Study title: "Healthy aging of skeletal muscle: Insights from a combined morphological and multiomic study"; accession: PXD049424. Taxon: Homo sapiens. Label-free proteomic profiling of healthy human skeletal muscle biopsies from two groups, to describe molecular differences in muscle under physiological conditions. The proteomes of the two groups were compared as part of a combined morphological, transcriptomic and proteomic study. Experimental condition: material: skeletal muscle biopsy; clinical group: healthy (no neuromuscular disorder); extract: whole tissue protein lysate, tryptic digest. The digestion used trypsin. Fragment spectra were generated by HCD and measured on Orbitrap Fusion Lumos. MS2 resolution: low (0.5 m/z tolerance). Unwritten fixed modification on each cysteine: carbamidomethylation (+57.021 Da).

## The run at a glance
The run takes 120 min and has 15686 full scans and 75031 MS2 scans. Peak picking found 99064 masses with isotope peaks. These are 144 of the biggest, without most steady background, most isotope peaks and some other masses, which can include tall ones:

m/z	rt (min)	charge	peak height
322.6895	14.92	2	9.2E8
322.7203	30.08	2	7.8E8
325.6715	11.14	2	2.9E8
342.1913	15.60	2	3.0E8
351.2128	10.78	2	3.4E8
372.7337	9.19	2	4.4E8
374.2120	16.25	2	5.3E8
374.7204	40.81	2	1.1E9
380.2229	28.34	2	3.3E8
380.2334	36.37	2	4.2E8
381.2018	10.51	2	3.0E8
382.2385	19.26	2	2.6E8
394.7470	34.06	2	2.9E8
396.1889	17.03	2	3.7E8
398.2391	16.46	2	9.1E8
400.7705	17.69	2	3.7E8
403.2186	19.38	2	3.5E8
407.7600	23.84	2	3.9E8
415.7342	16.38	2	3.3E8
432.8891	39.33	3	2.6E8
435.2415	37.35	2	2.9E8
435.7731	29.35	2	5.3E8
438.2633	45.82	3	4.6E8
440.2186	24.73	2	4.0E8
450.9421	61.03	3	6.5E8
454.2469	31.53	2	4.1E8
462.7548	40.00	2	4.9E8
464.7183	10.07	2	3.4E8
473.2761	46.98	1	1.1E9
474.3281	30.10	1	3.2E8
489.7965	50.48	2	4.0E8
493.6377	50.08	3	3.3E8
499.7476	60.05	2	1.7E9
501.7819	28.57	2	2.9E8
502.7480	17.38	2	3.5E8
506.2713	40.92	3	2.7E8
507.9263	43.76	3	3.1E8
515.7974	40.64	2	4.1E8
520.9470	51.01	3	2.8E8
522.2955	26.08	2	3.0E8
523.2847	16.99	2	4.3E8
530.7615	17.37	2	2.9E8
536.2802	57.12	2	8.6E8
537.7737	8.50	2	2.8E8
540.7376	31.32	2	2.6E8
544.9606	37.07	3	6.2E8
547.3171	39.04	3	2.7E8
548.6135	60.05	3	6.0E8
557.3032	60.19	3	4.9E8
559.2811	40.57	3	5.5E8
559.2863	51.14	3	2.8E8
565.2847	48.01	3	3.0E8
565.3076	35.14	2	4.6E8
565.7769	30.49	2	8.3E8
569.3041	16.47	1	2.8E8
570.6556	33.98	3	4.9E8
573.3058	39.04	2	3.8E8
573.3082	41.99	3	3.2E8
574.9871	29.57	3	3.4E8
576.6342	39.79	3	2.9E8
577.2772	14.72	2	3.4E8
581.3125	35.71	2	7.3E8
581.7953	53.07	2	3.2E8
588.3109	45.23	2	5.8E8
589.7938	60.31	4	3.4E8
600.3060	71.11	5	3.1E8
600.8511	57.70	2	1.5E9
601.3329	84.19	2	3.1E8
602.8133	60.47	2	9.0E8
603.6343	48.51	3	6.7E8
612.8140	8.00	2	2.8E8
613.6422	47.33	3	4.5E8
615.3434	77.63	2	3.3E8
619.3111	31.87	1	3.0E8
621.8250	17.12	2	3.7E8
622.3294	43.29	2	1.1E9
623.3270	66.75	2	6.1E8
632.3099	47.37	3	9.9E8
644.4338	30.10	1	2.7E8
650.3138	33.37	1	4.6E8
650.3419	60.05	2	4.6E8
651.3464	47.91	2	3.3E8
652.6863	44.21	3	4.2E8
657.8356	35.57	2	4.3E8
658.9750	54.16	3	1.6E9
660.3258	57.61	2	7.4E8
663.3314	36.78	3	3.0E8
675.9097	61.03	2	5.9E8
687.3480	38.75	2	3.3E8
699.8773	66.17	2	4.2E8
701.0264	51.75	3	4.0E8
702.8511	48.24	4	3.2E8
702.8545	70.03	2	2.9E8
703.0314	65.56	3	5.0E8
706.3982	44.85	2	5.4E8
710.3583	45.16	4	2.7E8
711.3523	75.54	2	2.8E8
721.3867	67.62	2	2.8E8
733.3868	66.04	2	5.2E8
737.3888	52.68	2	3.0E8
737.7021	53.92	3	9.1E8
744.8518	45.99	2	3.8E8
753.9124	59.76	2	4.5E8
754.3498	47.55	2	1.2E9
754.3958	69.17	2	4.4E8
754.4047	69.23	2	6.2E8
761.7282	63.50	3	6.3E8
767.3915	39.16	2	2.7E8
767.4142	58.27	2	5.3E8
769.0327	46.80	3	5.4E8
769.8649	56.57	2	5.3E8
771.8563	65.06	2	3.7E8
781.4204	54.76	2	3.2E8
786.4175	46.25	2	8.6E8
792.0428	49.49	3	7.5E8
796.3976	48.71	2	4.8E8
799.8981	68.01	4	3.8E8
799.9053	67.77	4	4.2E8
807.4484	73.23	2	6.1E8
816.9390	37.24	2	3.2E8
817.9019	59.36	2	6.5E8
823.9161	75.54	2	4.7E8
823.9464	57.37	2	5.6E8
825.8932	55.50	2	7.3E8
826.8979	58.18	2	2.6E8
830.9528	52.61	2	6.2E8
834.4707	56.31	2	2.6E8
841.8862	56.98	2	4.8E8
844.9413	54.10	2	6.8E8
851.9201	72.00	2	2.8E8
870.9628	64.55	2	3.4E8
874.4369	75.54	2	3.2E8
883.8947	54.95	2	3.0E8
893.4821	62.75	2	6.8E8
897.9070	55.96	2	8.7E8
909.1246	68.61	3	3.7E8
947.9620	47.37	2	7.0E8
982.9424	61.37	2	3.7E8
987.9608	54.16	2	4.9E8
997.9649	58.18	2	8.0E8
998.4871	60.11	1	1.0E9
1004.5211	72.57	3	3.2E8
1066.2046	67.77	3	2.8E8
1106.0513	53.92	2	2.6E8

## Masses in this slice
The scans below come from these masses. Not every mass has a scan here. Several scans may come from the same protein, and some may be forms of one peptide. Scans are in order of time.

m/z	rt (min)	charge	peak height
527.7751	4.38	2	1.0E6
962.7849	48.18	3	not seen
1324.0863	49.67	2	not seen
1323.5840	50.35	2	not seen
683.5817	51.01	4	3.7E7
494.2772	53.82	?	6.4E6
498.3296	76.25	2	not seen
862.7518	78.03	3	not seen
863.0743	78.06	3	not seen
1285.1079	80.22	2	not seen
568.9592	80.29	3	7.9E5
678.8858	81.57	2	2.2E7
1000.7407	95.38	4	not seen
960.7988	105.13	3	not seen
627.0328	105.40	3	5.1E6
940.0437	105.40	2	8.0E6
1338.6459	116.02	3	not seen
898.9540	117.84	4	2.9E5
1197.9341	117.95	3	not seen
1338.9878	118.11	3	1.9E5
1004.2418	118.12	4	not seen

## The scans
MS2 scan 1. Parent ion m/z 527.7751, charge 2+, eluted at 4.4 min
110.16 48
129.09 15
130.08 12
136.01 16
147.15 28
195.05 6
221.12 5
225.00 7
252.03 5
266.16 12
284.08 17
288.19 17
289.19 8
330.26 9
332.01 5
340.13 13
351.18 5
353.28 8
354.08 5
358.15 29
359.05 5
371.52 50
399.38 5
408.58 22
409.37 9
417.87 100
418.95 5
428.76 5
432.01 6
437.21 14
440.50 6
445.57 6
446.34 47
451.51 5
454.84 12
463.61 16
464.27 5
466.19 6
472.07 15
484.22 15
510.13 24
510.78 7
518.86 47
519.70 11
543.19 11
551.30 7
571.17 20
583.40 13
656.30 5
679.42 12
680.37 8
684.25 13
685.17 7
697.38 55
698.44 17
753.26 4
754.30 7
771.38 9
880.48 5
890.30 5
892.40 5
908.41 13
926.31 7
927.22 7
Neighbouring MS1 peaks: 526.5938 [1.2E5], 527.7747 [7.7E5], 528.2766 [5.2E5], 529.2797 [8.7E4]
Match: YGHNVISHK (very strong)
Source protein: Kelch-like protein 41 (KLHL41, O60662)
Ions assigned: y7(2+) at 417.87 | y6 at 697.38 | y3 at 371.52 | immonium H at 110.16 | y8(2+) at 446.34 | parent-18(2+) at 518.86 | b3 at 358.15 | y1 at 147.15 | b5 at 571.17 | y2 at 284.08 | y6 13C at 698.44 | y1-18 at 129.09 | y4 at 484.22 | b4 at 472.07 | y5 at 583.40 | b8 at 908.41 | b3-18 at 340.13 | b6 at 684.25 | y6-18 at 679.42 | b8(2+) at 454.84 | y2-18 at 266.16 | b7 at 771.38 | a3 at 330.26 | b7-17 at 754.30 | b6 13C at 685.17 | y4-18 at 466.19 | b2 at 221.12 | b3 13C at 359.05 | b8-18 at 890.30 | a6 at 656.30 | a8 at 880.48 | b7-18 at 753.26

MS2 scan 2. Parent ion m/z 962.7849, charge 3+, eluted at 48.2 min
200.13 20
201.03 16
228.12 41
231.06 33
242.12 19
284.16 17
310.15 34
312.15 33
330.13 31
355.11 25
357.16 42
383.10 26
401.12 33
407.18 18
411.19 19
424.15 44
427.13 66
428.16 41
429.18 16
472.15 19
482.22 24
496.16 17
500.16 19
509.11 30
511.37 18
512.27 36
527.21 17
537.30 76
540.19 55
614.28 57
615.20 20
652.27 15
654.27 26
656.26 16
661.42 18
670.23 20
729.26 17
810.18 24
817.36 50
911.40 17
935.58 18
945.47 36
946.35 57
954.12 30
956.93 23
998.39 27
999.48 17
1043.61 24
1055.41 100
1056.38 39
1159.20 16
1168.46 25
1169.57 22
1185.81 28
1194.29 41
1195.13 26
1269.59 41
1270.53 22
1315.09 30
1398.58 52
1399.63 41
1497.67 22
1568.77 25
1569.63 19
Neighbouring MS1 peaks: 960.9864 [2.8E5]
Match: EEAAVATEAASQNGEDLENLDDPEKLK (strong)
Source protein: C->U-editing enzyme APOBEC-2 (APOBEC2, Q9Y235)
Ions assigned: y5 at 614.28 | y22(2+) at 1194.29 | b3-18 at 312.15 | b4 at 401.12 | a2 at 231.06 | b3 at 330.13 | y25(2+) at 1315.09 | b23(2+) or y22-17(2+) at 1185.81 | b7-18 at 654.27 | b4-18 at 383.10 | y19(2+) at 1043.61 | b5-18 at 482.22 | y5 13C at 615.20 | b5 at 500.16 | a5 or b10(2+) at 472.15 | y6 at 729.26 | b14-18(2+) at 656.26

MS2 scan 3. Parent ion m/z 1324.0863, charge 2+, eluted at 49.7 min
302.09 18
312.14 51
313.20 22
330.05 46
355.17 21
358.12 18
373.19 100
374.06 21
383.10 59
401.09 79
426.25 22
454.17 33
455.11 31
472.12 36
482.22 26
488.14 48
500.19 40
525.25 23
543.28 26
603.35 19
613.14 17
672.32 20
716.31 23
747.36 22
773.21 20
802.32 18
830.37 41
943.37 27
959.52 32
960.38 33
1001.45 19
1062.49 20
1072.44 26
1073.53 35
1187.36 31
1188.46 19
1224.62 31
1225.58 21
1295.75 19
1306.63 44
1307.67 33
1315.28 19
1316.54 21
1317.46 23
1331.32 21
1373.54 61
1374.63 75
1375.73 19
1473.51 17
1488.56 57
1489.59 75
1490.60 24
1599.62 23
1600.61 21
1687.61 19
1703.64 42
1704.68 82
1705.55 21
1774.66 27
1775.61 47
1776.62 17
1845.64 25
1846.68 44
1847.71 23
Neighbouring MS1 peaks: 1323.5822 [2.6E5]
Match: EEAAVATEAASQN(+0.98)GEDLENLDDPEK picked at isotope +1 (strong)
Source protein: C->U-editing enzyme APOBEC-2 (APOBEC2, Q9Y235)
Ions assigned: y3 at 373.19 | b4 at 401.09 | y12 at 1373.54 | b4-18 at 383.10 | y13 at 1488.56 | b3-18 at 312.14 | y4 at 488.14 | b3 at 330.05 | y15 at 1703.64 | y7 at 830.37 | b5 at 500.19 | y8 at 959.52 | y10 at 1187.36 | b10 at 943.37 | y16 at 1774.66 | a6 at 543.28 | y9 at 1072.44 | b5-18 at 482.22 | y17 at 1845.64 | y6 at 716.31 | y14-17 at 1599.62 | y11 at 1316.54 | y3 13C at 374.06 | y3-18 at 355.17 | y14-17 13C at 1600.61 | a8 at 773.21 | b7 at 672.32 | parent-17(2+) at 1315.28 | b17 at 1687.61 | y10 13C at 1188.46 | y5 at 603.35 | a3 at 302.09

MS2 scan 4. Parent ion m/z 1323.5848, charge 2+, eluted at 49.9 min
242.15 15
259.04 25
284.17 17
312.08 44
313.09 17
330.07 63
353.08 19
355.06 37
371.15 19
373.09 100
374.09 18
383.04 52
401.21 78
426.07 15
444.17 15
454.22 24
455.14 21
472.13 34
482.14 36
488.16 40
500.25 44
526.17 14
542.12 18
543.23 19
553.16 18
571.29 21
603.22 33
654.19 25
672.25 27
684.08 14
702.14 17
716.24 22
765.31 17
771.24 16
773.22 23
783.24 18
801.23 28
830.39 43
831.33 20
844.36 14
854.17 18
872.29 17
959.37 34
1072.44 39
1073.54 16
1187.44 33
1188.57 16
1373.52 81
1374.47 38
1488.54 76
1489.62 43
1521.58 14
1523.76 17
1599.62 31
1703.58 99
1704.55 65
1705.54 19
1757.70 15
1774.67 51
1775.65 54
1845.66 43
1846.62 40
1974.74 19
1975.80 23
Against scan 2, this peptide measures about 240.18 Da lighter. The peaks in common include scan 2's b3, b4 and b5.
Match: EEAAVATEAASQN(+0.98)GEDLENLDDPEK (strong)
Source protein: C->U-editing enzyme APOBEC-2 (APOBEC2, Q9Y235)
Ions assigned: y3 at 373.09 | y15 at 1703.58 | y12 at 1373.52 | b4 at 401.21 | y13 at 1488.54 | y15 13C at 1704.55 | b3 at 330.07 | y16 13C at 1775.65 | b4-18 at 383.04 | y16 at 1774.67 | b5 at 500.25 | b3-18 at 312.08 | y7 at 830.39 | y13 13C at 1489.62 | y17 at 1845.66 | y17 13C at 1846.62 | y4 at 488.16 | y9 at 1072.44 | y12 13C at 1374.47 | b5-18 at 482.14 | a5 at 472.13 | y8 at 959.37 | y5 at 603.22 | y10 at 1187.44 | y14-17 at 1599.62 | b8 at 801.23 | b7 at 672.25 | b7-18 at 654.19 | b2 at 259.04 | a8 at 773.22 | y18 13C at 1975.80 | y6 at 716.24 | b6 at 571.29 | y7 13C at 831.33 | a6 at 543.23 | y18 at 1974.74 | b8-18 at 783.24 | b6-18 at 553.16 | b9-18 at 854.17 | y3 13C at 374.09 | b9 at 872.29 | y9 13C at 1073.54 | y10 13C at 1188.57 | y16-17 at 1757.70 | a9 at 844.36

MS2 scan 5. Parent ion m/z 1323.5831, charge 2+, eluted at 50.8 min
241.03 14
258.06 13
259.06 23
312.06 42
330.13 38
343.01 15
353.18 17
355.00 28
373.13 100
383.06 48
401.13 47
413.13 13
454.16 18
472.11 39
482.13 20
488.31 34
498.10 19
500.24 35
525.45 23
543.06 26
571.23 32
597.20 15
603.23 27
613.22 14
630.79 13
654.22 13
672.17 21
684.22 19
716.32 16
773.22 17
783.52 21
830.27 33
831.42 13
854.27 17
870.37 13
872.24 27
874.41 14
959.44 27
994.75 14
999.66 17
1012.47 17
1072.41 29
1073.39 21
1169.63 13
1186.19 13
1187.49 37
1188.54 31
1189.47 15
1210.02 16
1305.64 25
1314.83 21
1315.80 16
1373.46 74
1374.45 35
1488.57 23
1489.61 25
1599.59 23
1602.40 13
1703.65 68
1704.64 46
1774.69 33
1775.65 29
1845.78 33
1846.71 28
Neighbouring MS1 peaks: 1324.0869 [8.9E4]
The same precursor as scan 4. Shared peaks include scan 4's y8, y9, y10, y12, y13, y15, y16 and y17.
Match: EEAAVATEAASQN(+0.98)GEDLENLDDPEK (strong)
Source protein: C->U-editing enzyme APOBEC-2 (APOBEC2, Q9Y235)
Ions assigned: y3 at 373.13 | y12 at 1373.46 | y15 at 1703.65 | b4-18 at 383.06 | b4 at 401.13 | y15 13C at 1704.64 | b3-18 at 312.06 | b3 at 330.13 | y10 at 1187.49 | y12 13C at 1374.45 | b5 at 500.24 | y4 at 488.31 | y17 at 1845.78 | y7 at 830.27 | y16 at 1774.69 | b6 at 571.23 | y10 13C at 1188.54 | y16 13C at 1775.65 | y9 at 1072.41 | y17 13C at 1846.71 | y8 at 959.44 | b9 at 872.24 | y5 at 603.23 | y13 13C at 1489.61 | b2 at 259.06 | y14-17 at 1599.59 | y13 at 1488.57 | parent-18(2+) at 1314.83 | y9 13C at 1073.39 | b7 at 672.17 | b5-18 at 482.13 | b11-18 at 1012.47 | b9-18 at 854.27 | y6 at 716.32 | b2-18 at 241.03 | y2-18 at 258.06 | b7-18 at 654.22 | y7 13C at 831.42

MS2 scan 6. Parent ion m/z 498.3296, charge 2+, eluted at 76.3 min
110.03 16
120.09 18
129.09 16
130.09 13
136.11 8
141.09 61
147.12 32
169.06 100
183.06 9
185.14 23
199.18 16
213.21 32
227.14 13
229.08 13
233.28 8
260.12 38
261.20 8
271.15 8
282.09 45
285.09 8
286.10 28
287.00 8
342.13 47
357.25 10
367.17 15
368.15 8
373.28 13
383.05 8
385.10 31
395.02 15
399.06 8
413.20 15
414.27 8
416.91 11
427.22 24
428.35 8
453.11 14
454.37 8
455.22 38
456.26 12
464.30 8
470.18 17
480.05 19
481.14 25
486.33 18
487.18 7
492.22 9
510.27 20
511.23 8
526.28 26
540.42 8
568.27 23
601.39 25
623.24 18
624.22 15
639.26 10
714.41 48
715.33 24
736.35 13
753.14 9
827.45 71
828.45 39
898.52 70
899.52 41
Match: PAILDLIIK (very strong)
Source protein: Kelch-like protein 41 (KLHL41, O60662)
Ions assigned: b2 at 169.06 | y7 at 827.45 | y8 at 898.52 | a2 at 141.09 | y6 at 714.41 | b3 at 282.09 | y8 13C at 899.52 | y7 13C at 828.45 | y2 at 260.12 | y1 at 147.12 | y5 at 601.39 | y6 13C at 715.33 | b5 at 510.27 | y4 at 486.33 | b6 at 623.24 | y1-18 at 129.09 | y3 at 373.28 | b7 at 736.35 | b5-18 at 492.22 | b5 13C at 511.23 | y4 13C at 487.18

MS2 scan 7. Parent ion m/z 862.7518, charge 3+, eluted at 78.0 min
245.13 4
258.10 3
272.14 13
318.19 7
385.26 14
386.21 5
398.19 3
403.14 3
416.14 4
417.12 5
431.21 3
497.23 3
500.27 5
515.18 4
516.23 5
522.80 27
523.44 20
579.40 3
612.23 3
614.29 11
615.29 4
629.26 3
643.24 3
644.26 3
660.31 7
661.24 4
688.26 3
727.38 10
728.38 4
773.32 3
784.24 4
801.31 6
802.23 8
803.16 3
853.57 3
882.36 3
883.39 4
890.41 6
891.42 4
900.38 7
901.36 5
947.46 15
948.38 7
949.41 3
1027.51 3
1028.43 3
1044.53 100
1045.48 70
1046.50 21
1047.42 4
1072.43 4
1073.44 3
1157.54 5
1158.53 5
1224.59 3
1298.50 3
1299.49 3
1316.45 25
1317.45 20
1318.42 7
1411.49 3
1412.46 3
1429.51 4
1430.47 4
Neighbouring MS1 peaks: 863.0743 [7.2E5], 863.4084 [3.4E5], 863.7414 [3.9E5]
Match: TGAGEVNGDVGDEDLLPGYLNDIPR (very strong)
Source protein: Kelch-like protein 41 (KLHL41, O60662)
Ions assigned: y9 at 1044.53 | y9 13C at 1045.48 | y9(2+) at 522.80 | b14 at 1316.45 | b14 13C at 1317.45 | y8 at 947.46 | y3 at 385.26 | y2 at 272.14 | y5 at 614.29 | y6 at 727.38 | y8 13C at 948.38 | b10 at 900.38 | y7 at 890.41 | b9 at 801.31 | y4 at 500.27 | y10 at 1157.54 | b10 13C at 901.36 | y3 13C at 386.21 | y10 13C at 1158.53 | y6 13C at 728.38 | b6 at 515.18 | b15 13C at 1430.47 | y5 13C at 615.29 | y7 13C at 891.42 | b12 at 1072.43 | b15 at 1429.51 | b10-17 at 883.39 | b9-17 at 784.24 | b5 at 416.14 | b14-18 at 1298.50 | y10(2+) at 579.40 | b10-18 at 882.36 | b6-18 at 497.23 | b12 13C at 1073.44 | b7 at 629.26 | b5-18 at 398.19 | b7-17 at 612.23 | a9 at 773.32

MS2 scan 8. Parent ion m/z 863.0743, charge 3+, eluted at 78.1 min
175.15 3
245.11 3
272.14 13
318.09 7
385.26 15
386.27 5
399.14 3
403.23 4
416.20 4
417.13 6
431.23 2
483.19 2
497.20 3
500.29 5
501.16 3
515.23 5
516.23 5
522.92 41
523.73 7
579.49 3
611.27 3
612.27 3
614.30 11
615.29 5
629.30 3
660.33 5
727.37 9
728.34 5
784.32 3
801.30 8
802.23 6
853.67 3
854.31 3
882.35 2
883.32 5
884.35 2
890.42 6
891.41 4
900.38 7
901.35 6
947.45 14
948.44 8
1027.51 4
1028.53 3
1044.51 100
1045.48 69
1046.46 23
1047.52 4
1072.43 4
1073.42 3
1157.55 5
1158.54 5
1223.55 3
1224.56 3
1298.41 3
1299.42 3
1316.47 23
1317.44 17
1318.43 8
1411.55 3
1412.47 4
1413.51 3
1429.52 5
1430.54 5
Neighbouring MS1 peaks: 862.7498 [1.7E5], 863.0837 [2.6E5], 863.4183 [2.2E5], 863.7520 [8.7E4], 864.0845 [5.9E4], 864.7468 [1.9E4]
Compared with scan 7, this peptide measures about 0.97 Da heavier. The peaks in common include that scan's b9, b10, b12, b14, b15, y2, y3 and y4.
Match: TGAGEVNGDVGDEDLLPGYLN(+0.98)DIPR (moderate); else TGAGEVN(+0.98)GDVGDEDLLPGYLNDIPR (very weak)
Localization is not certain.
Source protein: Kelch-like protein 41 (KLHL41, O60662)
Ions assigned under the best match: b21(2+) at 1044.51 | y9 at 1045.48 | y9 13C at 1046.46 | b14 at 1316.47 | b14 13C at 1317.44 | y3 at 385.26 | y2 at 272.14 | b9 at 801.30 | b10 at 900.38 | b15 at 1429.52 | b6 at 515.23 | b15 13C at 1430.54 | y3 13C at 386.27 | y4 at 500.29 | b10-17 at 883.32 | b12 at 1072.43 | y9-18 at 1027.51 | b5 at 416.20 | b14-17 at 1299.42 | b9-17 at 784.32 | b7 at 629.30 | b7-17 at 612.27 | b6-18 at 497.20 | b12 13C at 1073.42 | b7-18 at 611.27 | y1 at 175.15 | b15-18 at 1411.55 | y9-18 13C at 1028.53 | b10-17 13C at 884.35 | y4-17 at 483.19 | b10-18 at 882.35

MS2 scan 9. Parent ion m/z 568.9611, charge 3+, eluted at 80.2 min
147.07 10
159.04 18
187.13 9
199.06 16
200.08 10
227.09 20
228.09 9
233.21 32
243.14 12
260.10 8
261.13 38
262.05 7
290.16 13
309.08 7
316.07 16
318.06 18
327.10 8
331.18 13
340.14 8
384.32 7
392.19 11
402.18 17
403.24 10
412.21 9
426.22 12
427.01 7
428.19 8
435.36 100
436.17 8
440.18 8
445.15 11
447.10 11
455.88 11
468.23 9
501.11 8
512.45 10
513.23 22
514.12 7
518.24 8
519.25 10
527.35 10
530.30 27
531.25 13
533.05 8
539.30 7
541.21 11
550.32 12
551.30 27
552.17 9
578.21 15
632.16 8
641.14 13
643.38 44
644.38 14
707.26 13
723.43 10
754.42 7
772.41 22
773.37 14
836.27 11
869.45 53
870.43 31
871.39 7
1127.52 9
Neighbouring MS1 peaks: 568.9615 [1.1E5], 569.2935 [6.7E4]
Match: LFMWEEPEIQAALK (very strong)
Source protein: C->U-editing enzyme APOBEC-2 (APOBEC2, Q9Y235)
Ions assigned: y8(2+) at 435.36 | y8 at 869.45 | y6 at 643.38 | b2 at 261.13 | a2 at 233.21 | y8 13C at 870.43 | y5 at 530.30 | y7 at 772.41 | y5-17 at 513.23 | immonium W at 159.04 | y4 at 402.18 | b4 at 578.21 | y6 13C at 644.38 | y7 13C at 773.37 | y3 at 331.18 | b5 at 707.26 | y8-18(2+) at 426.22 | b2-18 or y2-17 at 243.14 | b3 at 392.19 | b6 at 836.27 | y1 at 147.07 | y10 at 1127.52 | y2 at 260.10 | y5-17 13C at 514.12 | y4-18 at 384.32 | y7-18 at 754.42

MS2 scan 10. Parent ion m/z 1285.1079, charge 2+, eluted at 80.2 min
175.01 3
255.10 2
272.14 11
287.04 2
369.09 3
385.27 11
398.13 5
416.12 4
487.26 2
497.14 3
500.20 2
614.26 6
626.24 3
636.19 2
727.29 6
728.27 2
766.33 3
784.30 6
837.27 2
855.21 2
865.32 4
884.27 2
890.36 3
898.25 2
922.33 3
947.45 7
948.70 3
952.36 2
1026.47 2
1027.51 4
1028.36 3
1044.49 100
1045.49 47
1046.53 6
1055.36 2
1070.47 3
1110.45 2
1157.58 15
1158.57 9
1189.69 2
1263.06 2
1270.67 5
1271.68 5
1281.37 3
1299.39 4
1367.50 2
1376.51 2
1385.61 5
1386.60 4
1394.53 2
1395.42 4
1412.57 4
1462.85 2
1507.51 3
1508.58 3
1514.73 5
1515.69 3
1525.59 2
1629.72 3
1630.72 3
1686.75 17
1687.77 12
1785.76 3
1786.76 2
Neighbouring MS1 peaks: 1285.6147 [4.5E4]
Compared with scan 7, this peptide measures about 17.03 Da lighter. The peaks in common include scan 7's y3, y4, y5, y6, y7, y8, y9 and y10. Shifted by that mass: scan 7's b9 to 784.30, b12 to 1055.36, b14 to 1299.39, b15 to 1412.57.
Match: TGAGEVN(-17.03)GDVGDEDLLPGYLNDIPR (moderate)
Source protein: Kelch-like protein 41 (KLHL41, O60662), if the peptide is right
Ions assigned: y9 at 1044.49 | y9 13C at 1045.49 | y15 at 1686.75 | y10 at 1157.58 | y15 13C at 1687.77 | y3 at 385.27 | y2 at 272.14 | y10 13C at 1158.57 | y8 at 947.45 | y6 at 727.29 | y5 at 614.26 | b9 at 784.30 | y12 at 1385.61 | y13 at 1514.73 | y11 at 1270.67 | b5-18 at 398.13 | b10-18 at 865.32 | y12 13C at 1386.60 | b14 at 1299.39 | b15-17 at 1395.42 | b15 at 1412.57 | b5 at 416.12 | y9-17 at 1027.51 | y14 13C at 1630.72 | y16 at 1785.76 | y7 at 890.36 | y14 at 1629.72 | y9-17 13C at 1028.36 | b6-18 at 497.14 | b16-18 at 1507.51 | b9-18 at 766.33 | y1 at 175.01 | b14-18 at 1281.37 | y13 13C at 1515.69 | b11-18 at 922.33 | b12 at 1055.36 | y9-18 at 1026.47 | y6 13C at 728.27 | y16 13C at 1786.76 | y4 at 500.20 | b4 at 287.04 | a6 at 487.26 | b16 at 1525.59 | y2-17 at 255.10 | b15-18 at 1394.53

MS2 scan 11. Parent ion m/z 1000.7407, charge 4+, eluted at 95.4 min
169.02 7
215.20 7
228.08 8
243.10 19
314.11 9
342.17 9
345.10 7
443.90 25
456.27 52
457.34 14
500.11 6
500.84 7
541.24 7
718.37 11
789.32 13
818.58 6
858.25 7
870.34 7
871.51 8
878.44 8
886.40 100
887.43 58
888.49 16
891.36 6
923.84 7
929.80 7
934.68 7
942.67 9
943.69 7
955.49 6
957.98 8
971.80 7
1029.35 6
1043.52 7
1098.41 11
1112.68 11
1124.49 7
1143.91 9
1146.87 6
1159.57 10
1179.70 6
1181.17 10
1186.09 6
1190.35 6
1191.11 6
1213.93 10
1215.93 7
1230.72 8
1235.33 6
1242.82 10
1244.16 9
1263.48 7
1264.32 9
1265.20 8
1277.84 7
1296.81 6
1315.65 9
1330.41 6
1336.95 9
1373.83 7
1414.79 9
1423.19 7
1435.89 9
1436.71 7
Match: GGQVQASRGYLEDEHAAAHAEEAFFNTILPAFDPALR picked at isotope +1 (very weak); else GGQVQASR(+0.98)GYLEDEHAAAHAEEAFFNTILPAFDPALR (very weak)
A deamidated peptide is hard to tell from a heavier isotope of the unmodified one.
Source protein: C->U-editing enzyme APOBEC-2 (APOBEC2, Q9Y235), if the peptide is right
Ions assigned under the best match: y8 at 886.40 | y8 13C at 887.43 | y4 at 456.27 | y8(2+) at 443.90 | b3 at 243.10 | y4 13C at 457.34 | y7 at 789.32 | y6 at 718.37 | y10 at 1112.68 | b25(2+) at 1336.95 | b4 at 342.17 | b32(3+) at 1143.91 | b6 at 541.24

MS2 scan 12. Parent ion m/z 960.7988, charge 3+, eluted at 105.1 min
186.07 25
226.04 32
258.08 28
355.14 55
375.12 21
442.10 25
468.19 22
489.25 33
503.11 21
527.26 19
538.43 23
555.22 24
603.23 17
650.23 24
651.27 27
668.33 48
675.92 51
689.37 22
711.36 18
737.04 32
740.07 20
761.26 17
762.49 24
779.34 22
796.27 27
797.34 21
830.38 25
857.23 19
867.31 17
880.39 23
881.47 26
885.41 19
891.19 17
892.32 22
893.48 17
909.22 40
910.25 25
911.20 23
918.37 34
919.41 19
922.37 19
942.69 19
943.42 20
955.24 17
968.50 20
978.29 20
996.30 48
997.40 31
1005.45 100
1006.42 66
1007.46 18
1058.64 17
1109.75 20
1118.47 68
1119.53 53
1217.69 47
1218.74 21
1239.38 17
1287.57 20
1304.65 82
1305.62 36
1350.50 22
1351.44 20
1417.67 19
Match: EEDFM(+15.99)QLSPQELISVISNDSLNVEK (very strong)
Source protein: Kelch-like protein 41 (KLHL41, O60662)
Ions assigned: y9 at 1005.45 | y12 at 1304.65 | y10 at 1118.47 | y9 13C at 1006.42 | y10 13C at 1119.53 | b11(2+) at 675.92 | b5 at 668.33 | b8 at 996.30 | y11 at 1217.69 | b7 at 909.22 | y12 13C at 1305.62 | y8 at 918.37 | y4 at 489.25 | b8 13C at 997.40 | y2-18 at 258.08 | b6 at 796.27 | y15(2+) at 830.38 | b7 13C at 910.25 | b5-18 at 650.23 | b7-17 at 892.32 | y6 at 689.37 | b11 at 1350.50 | y3 at 375.12 | b4-18 or y9(2+) at 503.11 | y11 13C at 1218.74 | y17(2+) at 943.42 | b11 13C at 1351.44 | y13 at 1417.67 | y8 13C at 919.41

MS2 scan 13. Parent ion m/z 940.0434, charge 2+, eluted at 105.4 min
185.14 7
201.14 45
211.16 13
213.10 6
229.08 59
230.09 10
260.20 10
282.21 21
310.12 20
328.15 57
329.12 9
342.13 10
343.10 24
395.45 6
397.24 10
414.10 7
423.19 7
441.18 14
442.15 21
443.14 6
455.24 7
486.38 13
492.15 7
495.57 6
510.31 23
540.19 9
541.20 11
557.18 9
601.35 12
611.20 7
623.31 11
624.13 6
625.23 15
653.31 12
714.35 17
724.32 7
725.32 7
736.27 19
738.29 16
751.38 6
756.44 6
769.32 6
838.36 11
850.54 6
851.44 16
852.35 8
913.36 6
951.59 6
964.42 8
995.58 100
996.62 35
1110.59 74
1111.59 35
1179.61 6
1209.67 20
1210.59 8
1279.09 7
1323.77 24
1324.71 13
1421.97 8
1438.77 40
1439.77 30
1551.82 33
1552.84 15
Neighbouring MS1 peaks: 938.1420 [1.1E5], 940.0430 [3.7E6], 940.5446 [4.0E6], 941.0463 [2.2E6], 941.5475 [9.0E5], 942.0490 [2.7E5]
Against scan 6, the neutral mass is about 883.43 Da heavier. Shared peaks include that scan's y2, y4, y5 and y6.
Match: EVVLDNVDPAILDLIIK (very strong)
Source protein: Kelch-like protein 41 (KLHL41, O60662)
Ions assigned: y9 at 995.58 | y10 at 1110.59 | b2 at 229.08 | b3 at 328.15 | a2 at 201.14 | y13 at 1438.77 | y9 13C at 996.62 | y10 13C at 1111.59 | y14 at 1551.82 | y13 13C at 1439.77 | y12 at 1323.77 | b3-18 at 310.12 | y11 at 1209.67 | y6 at 714.35 | y14 13C at 1552.84 | b4 at 441.18 | b2-18 at 211.16 | y4 at 486.38 | y12 13C at 1324.71 | y5 at 601.35 | b6-17 or y12-18(2+) at 653.31 | y2 at 260.20 | b9-17 at 964.42 | y11 13C at 1210.59 | b4-18 at 423.19 | b7 at 769.32 | b7-18 at 751.38

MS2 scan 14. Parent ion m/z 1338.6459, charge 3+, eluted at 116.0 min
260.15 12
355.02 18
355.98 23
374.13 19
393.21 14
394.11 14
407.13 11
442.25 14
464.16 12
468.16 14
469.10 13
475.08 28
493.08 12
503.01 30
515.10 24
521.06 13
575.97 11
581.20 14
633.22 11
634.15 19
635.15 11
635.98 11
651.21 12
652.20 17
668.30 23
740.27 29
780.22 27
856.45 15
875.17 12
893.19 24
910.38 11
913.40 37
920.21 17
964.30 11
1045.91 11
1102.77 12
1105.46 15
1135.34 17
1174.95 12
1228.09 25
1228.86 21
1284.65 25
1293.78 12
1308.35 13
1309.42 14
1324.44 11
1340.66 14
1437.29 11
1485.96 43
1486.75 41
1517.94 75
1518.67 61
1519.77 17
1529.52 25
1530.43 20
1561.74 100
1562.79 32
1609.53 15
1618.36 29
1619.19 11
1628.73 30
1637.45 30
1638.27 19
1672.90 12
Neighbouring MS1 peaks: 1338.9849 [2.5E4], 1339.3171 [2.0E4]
Match: EEDFMQLSPQELISVISNDSLNVEKEEAVFEAVM(+15.99)K (strong)
Source protein: Kelch-like protein 41 (KLHL41, O60662)
Ions assigned: y28(2+) at 1561.74 | y27(2+) at 1517.94 | b29-18(2+) at 1628.73 | y6 at 740.27 | b6 at 780.22 | y22(2+) at 1228.09 | y23(2+) at 1284.65 | b7 at 893.19 | b3-18 at 355.98 | b3 at 374.13 | b5-18 at 634.15 | b5 at 652.20 | y3 at 393.21 | y24(2+) at 1340.66 | b4 at 521.06 | y30-18(2+) at 1672.90 | y4 at 464.16 | y8 at 910.38

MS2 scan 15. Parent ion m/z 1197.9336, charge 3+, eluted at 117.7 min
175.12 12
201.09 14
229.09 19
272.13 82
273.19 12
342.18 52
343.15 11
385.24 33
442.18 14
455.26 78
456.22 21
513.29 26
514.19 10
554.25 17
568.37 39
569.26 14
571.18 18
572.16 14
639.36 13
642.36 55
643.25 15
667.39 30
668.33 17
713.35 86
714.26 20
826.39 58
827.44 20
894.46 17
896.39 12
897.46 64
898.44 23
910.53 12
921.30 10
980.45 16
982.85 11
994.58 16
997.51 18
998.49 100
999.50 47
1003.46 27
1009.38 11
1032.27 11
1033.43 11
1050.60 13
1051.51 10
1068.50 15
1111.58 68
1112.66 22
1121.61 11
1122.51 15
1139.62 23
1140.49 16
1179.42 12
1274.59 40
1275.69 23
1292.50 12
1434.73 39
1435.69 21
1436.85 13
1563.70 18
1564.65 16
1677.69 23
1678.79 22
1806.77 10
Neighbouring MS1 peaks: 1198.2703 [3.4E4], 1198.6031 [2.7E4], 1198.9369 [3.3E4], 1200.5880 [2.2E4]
Match: DLILLVNDTAAVAYDPTENECYLTALAEQIPR (very strong)
Source protein: Kelch-like protein 41 (KLHL41, O60662)
Ions assigned: y9 at 998.49 | y6 at 713.35 | y2 at 272.13 | b4 at 455.26 | y10 at 1111.58 | y8 at 897.46 | y7 at 826.39 | y5 at 642.36 | b3 at 342.18 | y9 13C at 999.50 | y11 at 1274.59 | y12 at 1434.73 | b5 at 568.37 | y3 at 385.24 | b6 at 667.39 | y17(2+) at 1003.46 | y4 at 513.29 | b11 at 1139.62 | y8 13C at 898.44 | y11 13C at 1275.69 | y14 at 1677.69 | y14 13C at 1678.79 | y10 13C at 1112.66 | y12 13C at 1435.69 | b4 13C at 456.22 | y6 13C at 714.26 | y7 13C at 827.44 | b2 at 229.09 | y13 at 1563.70 | b9 at 997.51 | b6 13C at 668.33 | b9-17 or y9-18 at 980.45 | b11 13C at 1140.49 | y13 13C at 1564.65 | b10 at 1068.50 | b11-17 at 1122.51 | y5 13C at 643.25 | b5 13C at 569.26 | a2 at 201.09 | a6 at 639.36 | b10-18 at 1050.60 | y1 at 175.12 | b8 at 896.39 | b11-18 at 1121.61 | y4 13C at 514.19 | y15 at 1806.77

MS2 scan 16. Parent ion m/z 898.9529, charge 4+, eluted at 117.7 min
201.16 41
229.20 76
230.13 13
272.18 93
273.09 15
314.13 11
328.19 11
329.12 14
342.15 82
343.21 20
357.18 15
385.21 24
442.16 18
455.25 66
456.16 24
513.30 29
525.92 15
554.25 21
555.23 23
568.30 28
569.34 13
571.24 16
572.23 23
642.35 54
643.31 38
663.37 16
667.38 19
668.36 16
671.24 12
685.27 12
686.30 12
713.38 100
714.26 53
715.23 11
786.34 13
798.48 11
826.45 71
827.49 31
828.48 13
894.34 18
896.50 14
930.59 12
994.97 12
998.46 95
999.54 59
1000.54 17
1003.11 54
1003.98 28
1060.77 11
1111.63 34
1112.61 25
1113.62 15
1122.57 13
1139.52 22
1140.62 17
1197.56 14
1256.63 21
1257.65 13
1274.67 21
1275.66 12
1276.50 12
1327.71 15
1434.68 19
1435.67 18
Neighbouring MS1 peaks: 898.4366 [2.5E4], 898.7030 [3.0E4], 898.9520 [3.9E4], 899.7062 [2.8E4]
Match: DLILLVNDTAAVAYDPTENECYLTALAEQIPR picked at isotope +1 (strong)
Source protein: Kelch-like protein 41 (KLHL41, O60662)
Ions assigned: y6 at 713.38 | y9 at 998.46 | y2 at 272.18 | b3 at 342.15 | b2 at 229.20 | y7 at 826.45 | b4 at 455.25 | y9 13C at 999.54 | y17(2+) at 1003.11 | y5 at 642.35 | y6 13C at 714.26 | a2 at 201.16 | y10 at 1111.63 | y7 13C at 827.49 | y4 at 513.30 | b5 at 568.30 | y10 13C at 1112.61 | b4 13C at 456.16 | y3 at 385.21 | b11 at 1139.52 | y11 at 1274.67 | y11-18 at 1256.63 | b6 at 667.38 | y12 at 1434.68 | y12 13C at 1435.67 | parent-18(4+) at 894.34 | b11 13C at 1140.62 | y6(2+) at 357.18 | b8 at 896.50 | b5 13C at 569.34 | b11-17 at 1122.57 | y11 13C at 1275.66 | y18(2+) at 1060.77 | a3 at 314.13

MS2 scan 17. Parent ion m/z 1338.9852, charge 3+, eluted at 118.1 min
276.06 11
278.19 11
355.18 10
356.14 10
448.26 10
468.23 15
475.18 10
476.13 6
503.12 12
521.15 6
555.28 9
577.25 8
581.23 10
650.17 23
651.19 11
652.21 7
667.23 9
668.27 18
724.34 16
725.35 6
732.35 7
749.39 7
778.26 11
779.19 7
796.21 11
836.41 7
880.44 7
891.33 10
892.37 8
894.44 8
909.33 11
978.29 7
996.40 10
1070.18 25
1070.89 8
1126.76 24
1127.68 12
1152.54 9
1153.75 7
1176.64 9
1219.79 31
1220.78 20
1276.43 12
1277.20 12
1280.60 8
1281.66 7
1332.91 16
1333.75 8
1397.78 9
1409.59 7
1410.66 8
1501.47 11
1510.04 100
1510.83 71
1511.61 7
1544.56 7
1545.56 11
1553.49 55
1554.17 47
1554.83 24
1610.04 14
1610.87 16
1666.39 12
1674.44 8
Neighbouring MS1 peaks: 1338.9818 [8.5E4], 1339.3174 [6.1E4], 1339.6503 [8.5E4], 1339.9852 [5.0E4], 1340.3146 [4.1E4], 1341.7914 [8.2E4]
Match: EEDFM(+15.99)QLSPQELISVISNDSLNVEKEEAVFEAVMK picked at isotope +1 (moderate); else EEDFM(+15.99)QLSPQELISVISN(+0.98)DSLNVEKEEAVFEAVMK (very weak); else EEDFM(+15.99)QLSPQELISVISNDSLN(+0.98)VEKEEAVFEAVMK (very weak)
Source protein: Kelch-like protein 41 (KLHL41, O60662)
Ions assigned under the best match: y27(2+) at 1510.04 | y28(2+) at 1553.49 | y22(2+) at 1219.79 | y19(2+) at 1070.18 | y20(2+) at 1126.76 | b5-18 at 650.17 | b5 at 668.27 | y6 at 724.34 | y29(2+) at 1610.04 | y23(2+) at 1276.43 | b4-18 at 503.12 | b5-18 13C at 651.19 | b6-18 at 778.26 | b7 at 909.33 | b6 at 796.21 | y2 at 278.19 | b7-18 at 891.33 | y4 at 448.26 | b8 at 996.40 | y10 at 1152.54 | y11 at 1280.60 | y5 at 577.25 | y8 at 894.44 | y11 13C at 1281.66 | b12(2+) at 732.35 | b8-18 at 978.29 | y12 at 1409.59 | b4 at 521.15 | y6 13C at 725.35

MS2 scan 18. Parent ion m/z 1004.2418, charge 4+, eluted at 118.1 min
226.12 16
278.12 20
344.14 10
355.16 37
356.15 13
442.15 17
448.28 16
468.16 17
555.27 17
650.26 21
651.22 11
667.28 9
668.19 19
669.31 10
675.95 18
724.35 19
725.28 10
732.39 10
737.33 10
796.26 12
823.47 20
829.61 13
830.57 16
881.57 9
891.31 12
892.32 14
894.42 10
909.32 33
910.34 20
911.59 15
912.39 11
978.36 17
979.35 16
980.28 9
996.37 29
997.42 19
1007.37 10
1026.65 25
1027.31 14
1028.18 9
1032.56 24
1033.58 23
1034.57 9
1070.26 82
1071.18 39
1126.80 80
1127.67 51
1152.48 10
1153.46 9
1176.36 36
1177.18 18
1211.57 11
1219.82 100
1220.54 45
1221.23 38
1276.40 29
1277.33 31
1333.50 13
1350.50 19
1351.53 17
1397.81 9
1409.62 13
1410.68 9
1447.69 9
Against scan 12, the neutral mass is about 1133.56 Da heavier. The peaks in common include scan 12's b5, b6, b7, b8 and b11.
Match: EEDFM(+15.99)QLSPQELISVISNDSLNVEKEEAVFEAVMK (very strong)
Source protein: Kelch-like protein 41 (KLHL41, O60662)
Ions assigned: y22(2+) at 1219.82 | y19(2+) at 1070.26 | y20(2+) at 1126.80 | y21(2+) at 1176.36 | b7 at 909.32 | b8 at 996.37 | y23(2+) at 1276.40 | y18(2+) at 1026.65 | b5-18 at 650.26 | b7 13C at 910.34 | y7 at 823.47 | y2 at 278.12 | b11 at 1350.50 | b8 13C at 997.42 | b5 at 668.19 | y6 at 724.35 | b11 13C at 1351.53 | b8-18 at 978.36 | y4 at 448.28 | b7-17 at 892.32 | b11-17 at 1333.50 | y12 at 1409.62 | b7-18 at 891.31 | b6 at 796.26 | b5-18 13C at 651.22 | y8 at 894.42 | y6 13C at 725.28 | b5 13C at 669.31 | y10 at 1152.48 | y12 13C at 1410.68

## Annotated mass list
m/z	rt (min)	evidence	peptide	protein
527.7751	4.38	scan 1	YGHNVISHK	KLHL41
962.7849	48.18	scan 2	EEAAVATEAASQNGEDLENLDDPEKLK	APOBEC2
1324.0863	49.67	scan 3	EEAAVATEAASQN(+0.98)GEDLENLDDPEK picked at isotope +1	APOBEC2
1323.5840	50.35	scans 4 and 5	EEAAVATEAASQN(+0.98)GEDLENLDDPEK	APOBEC2
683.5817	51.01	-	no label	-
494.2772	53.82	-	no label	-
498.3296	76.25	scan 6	PAILDLIIK	KLHL41
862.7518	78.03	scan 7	TGAGEVNGDVGDEDLLPGYLNDIPR	KLHL41
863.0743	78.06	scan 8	TGAGEVNGDVGDEDLLPGYLN(+0.98)DIPR (site uncertain)	KLHL41
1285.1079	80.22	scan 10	TGAGEVN(-17.03)GDVGDEDLLPGYLNDIPR (uncertain)	KLHL41, if the peptide is right
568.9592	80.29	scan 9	LFMWEEPEIQAALK	APOBEC2
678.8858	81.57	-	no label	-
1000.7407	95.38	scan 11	GGQVQASRGYLEDEHAAAHAEEAFFNTILPAFDPALR picked at isotope +1 (only a guess)	APOBEC2, if the peptide is right
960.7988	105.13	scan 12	EEDFM(+15.99)QLSPQELISVISNDSLNVEK	KLHL41
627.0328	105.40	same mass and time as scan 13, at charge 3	EVVLDNVDPAILDLIIK	KLHL41
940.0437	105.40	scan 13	EVVLDNVDPAILDLIIK	KLHL41
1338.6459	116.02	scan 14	EEDFMQLSPQELISVISNDSLNVEKEEAVFEAVM(+15.99)K	KLHL41
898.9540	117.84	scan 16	DLILLVNDTAAVAYDPTENECYLTALAEQIPR picked at isotope +1	KLHL41
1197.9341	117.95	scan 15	DLILLVNDTAAVAYDPTENECYLTALAEQIPR	KLHL41
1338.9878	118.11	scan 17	EEDFM(+15.99)QLSPQELISVISNDSLNVEKEEAVFEAVMK picked at isotope +1 (modification uncertain)	KLHL41
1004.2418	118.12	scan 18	EEDFM(+15.99)QLSPQELISVISNDSLNVEKEEAVFEAVMK	KLHL41

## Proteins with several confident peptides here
- Scans 1, 6, 7, 8, 12, 13, 14, 15, 16, 17 and 18: 7 peptides of Kelch-like protein 41 (KLHL41, O60662). These scans cover residues 73-89, 168-202, 273-297, 304-335 and 438-446 of its 606 residues. Scan 10 may belong here too.
- Scans 2, 3, 4, 5 and 9: 3 peptides of C->U-editing enzyme APOBEC-2 (APOBEC2, Q9Y235). These scans cover residues 5-31 and 154-167 of its 224 residues. Scan 11 may belong here too.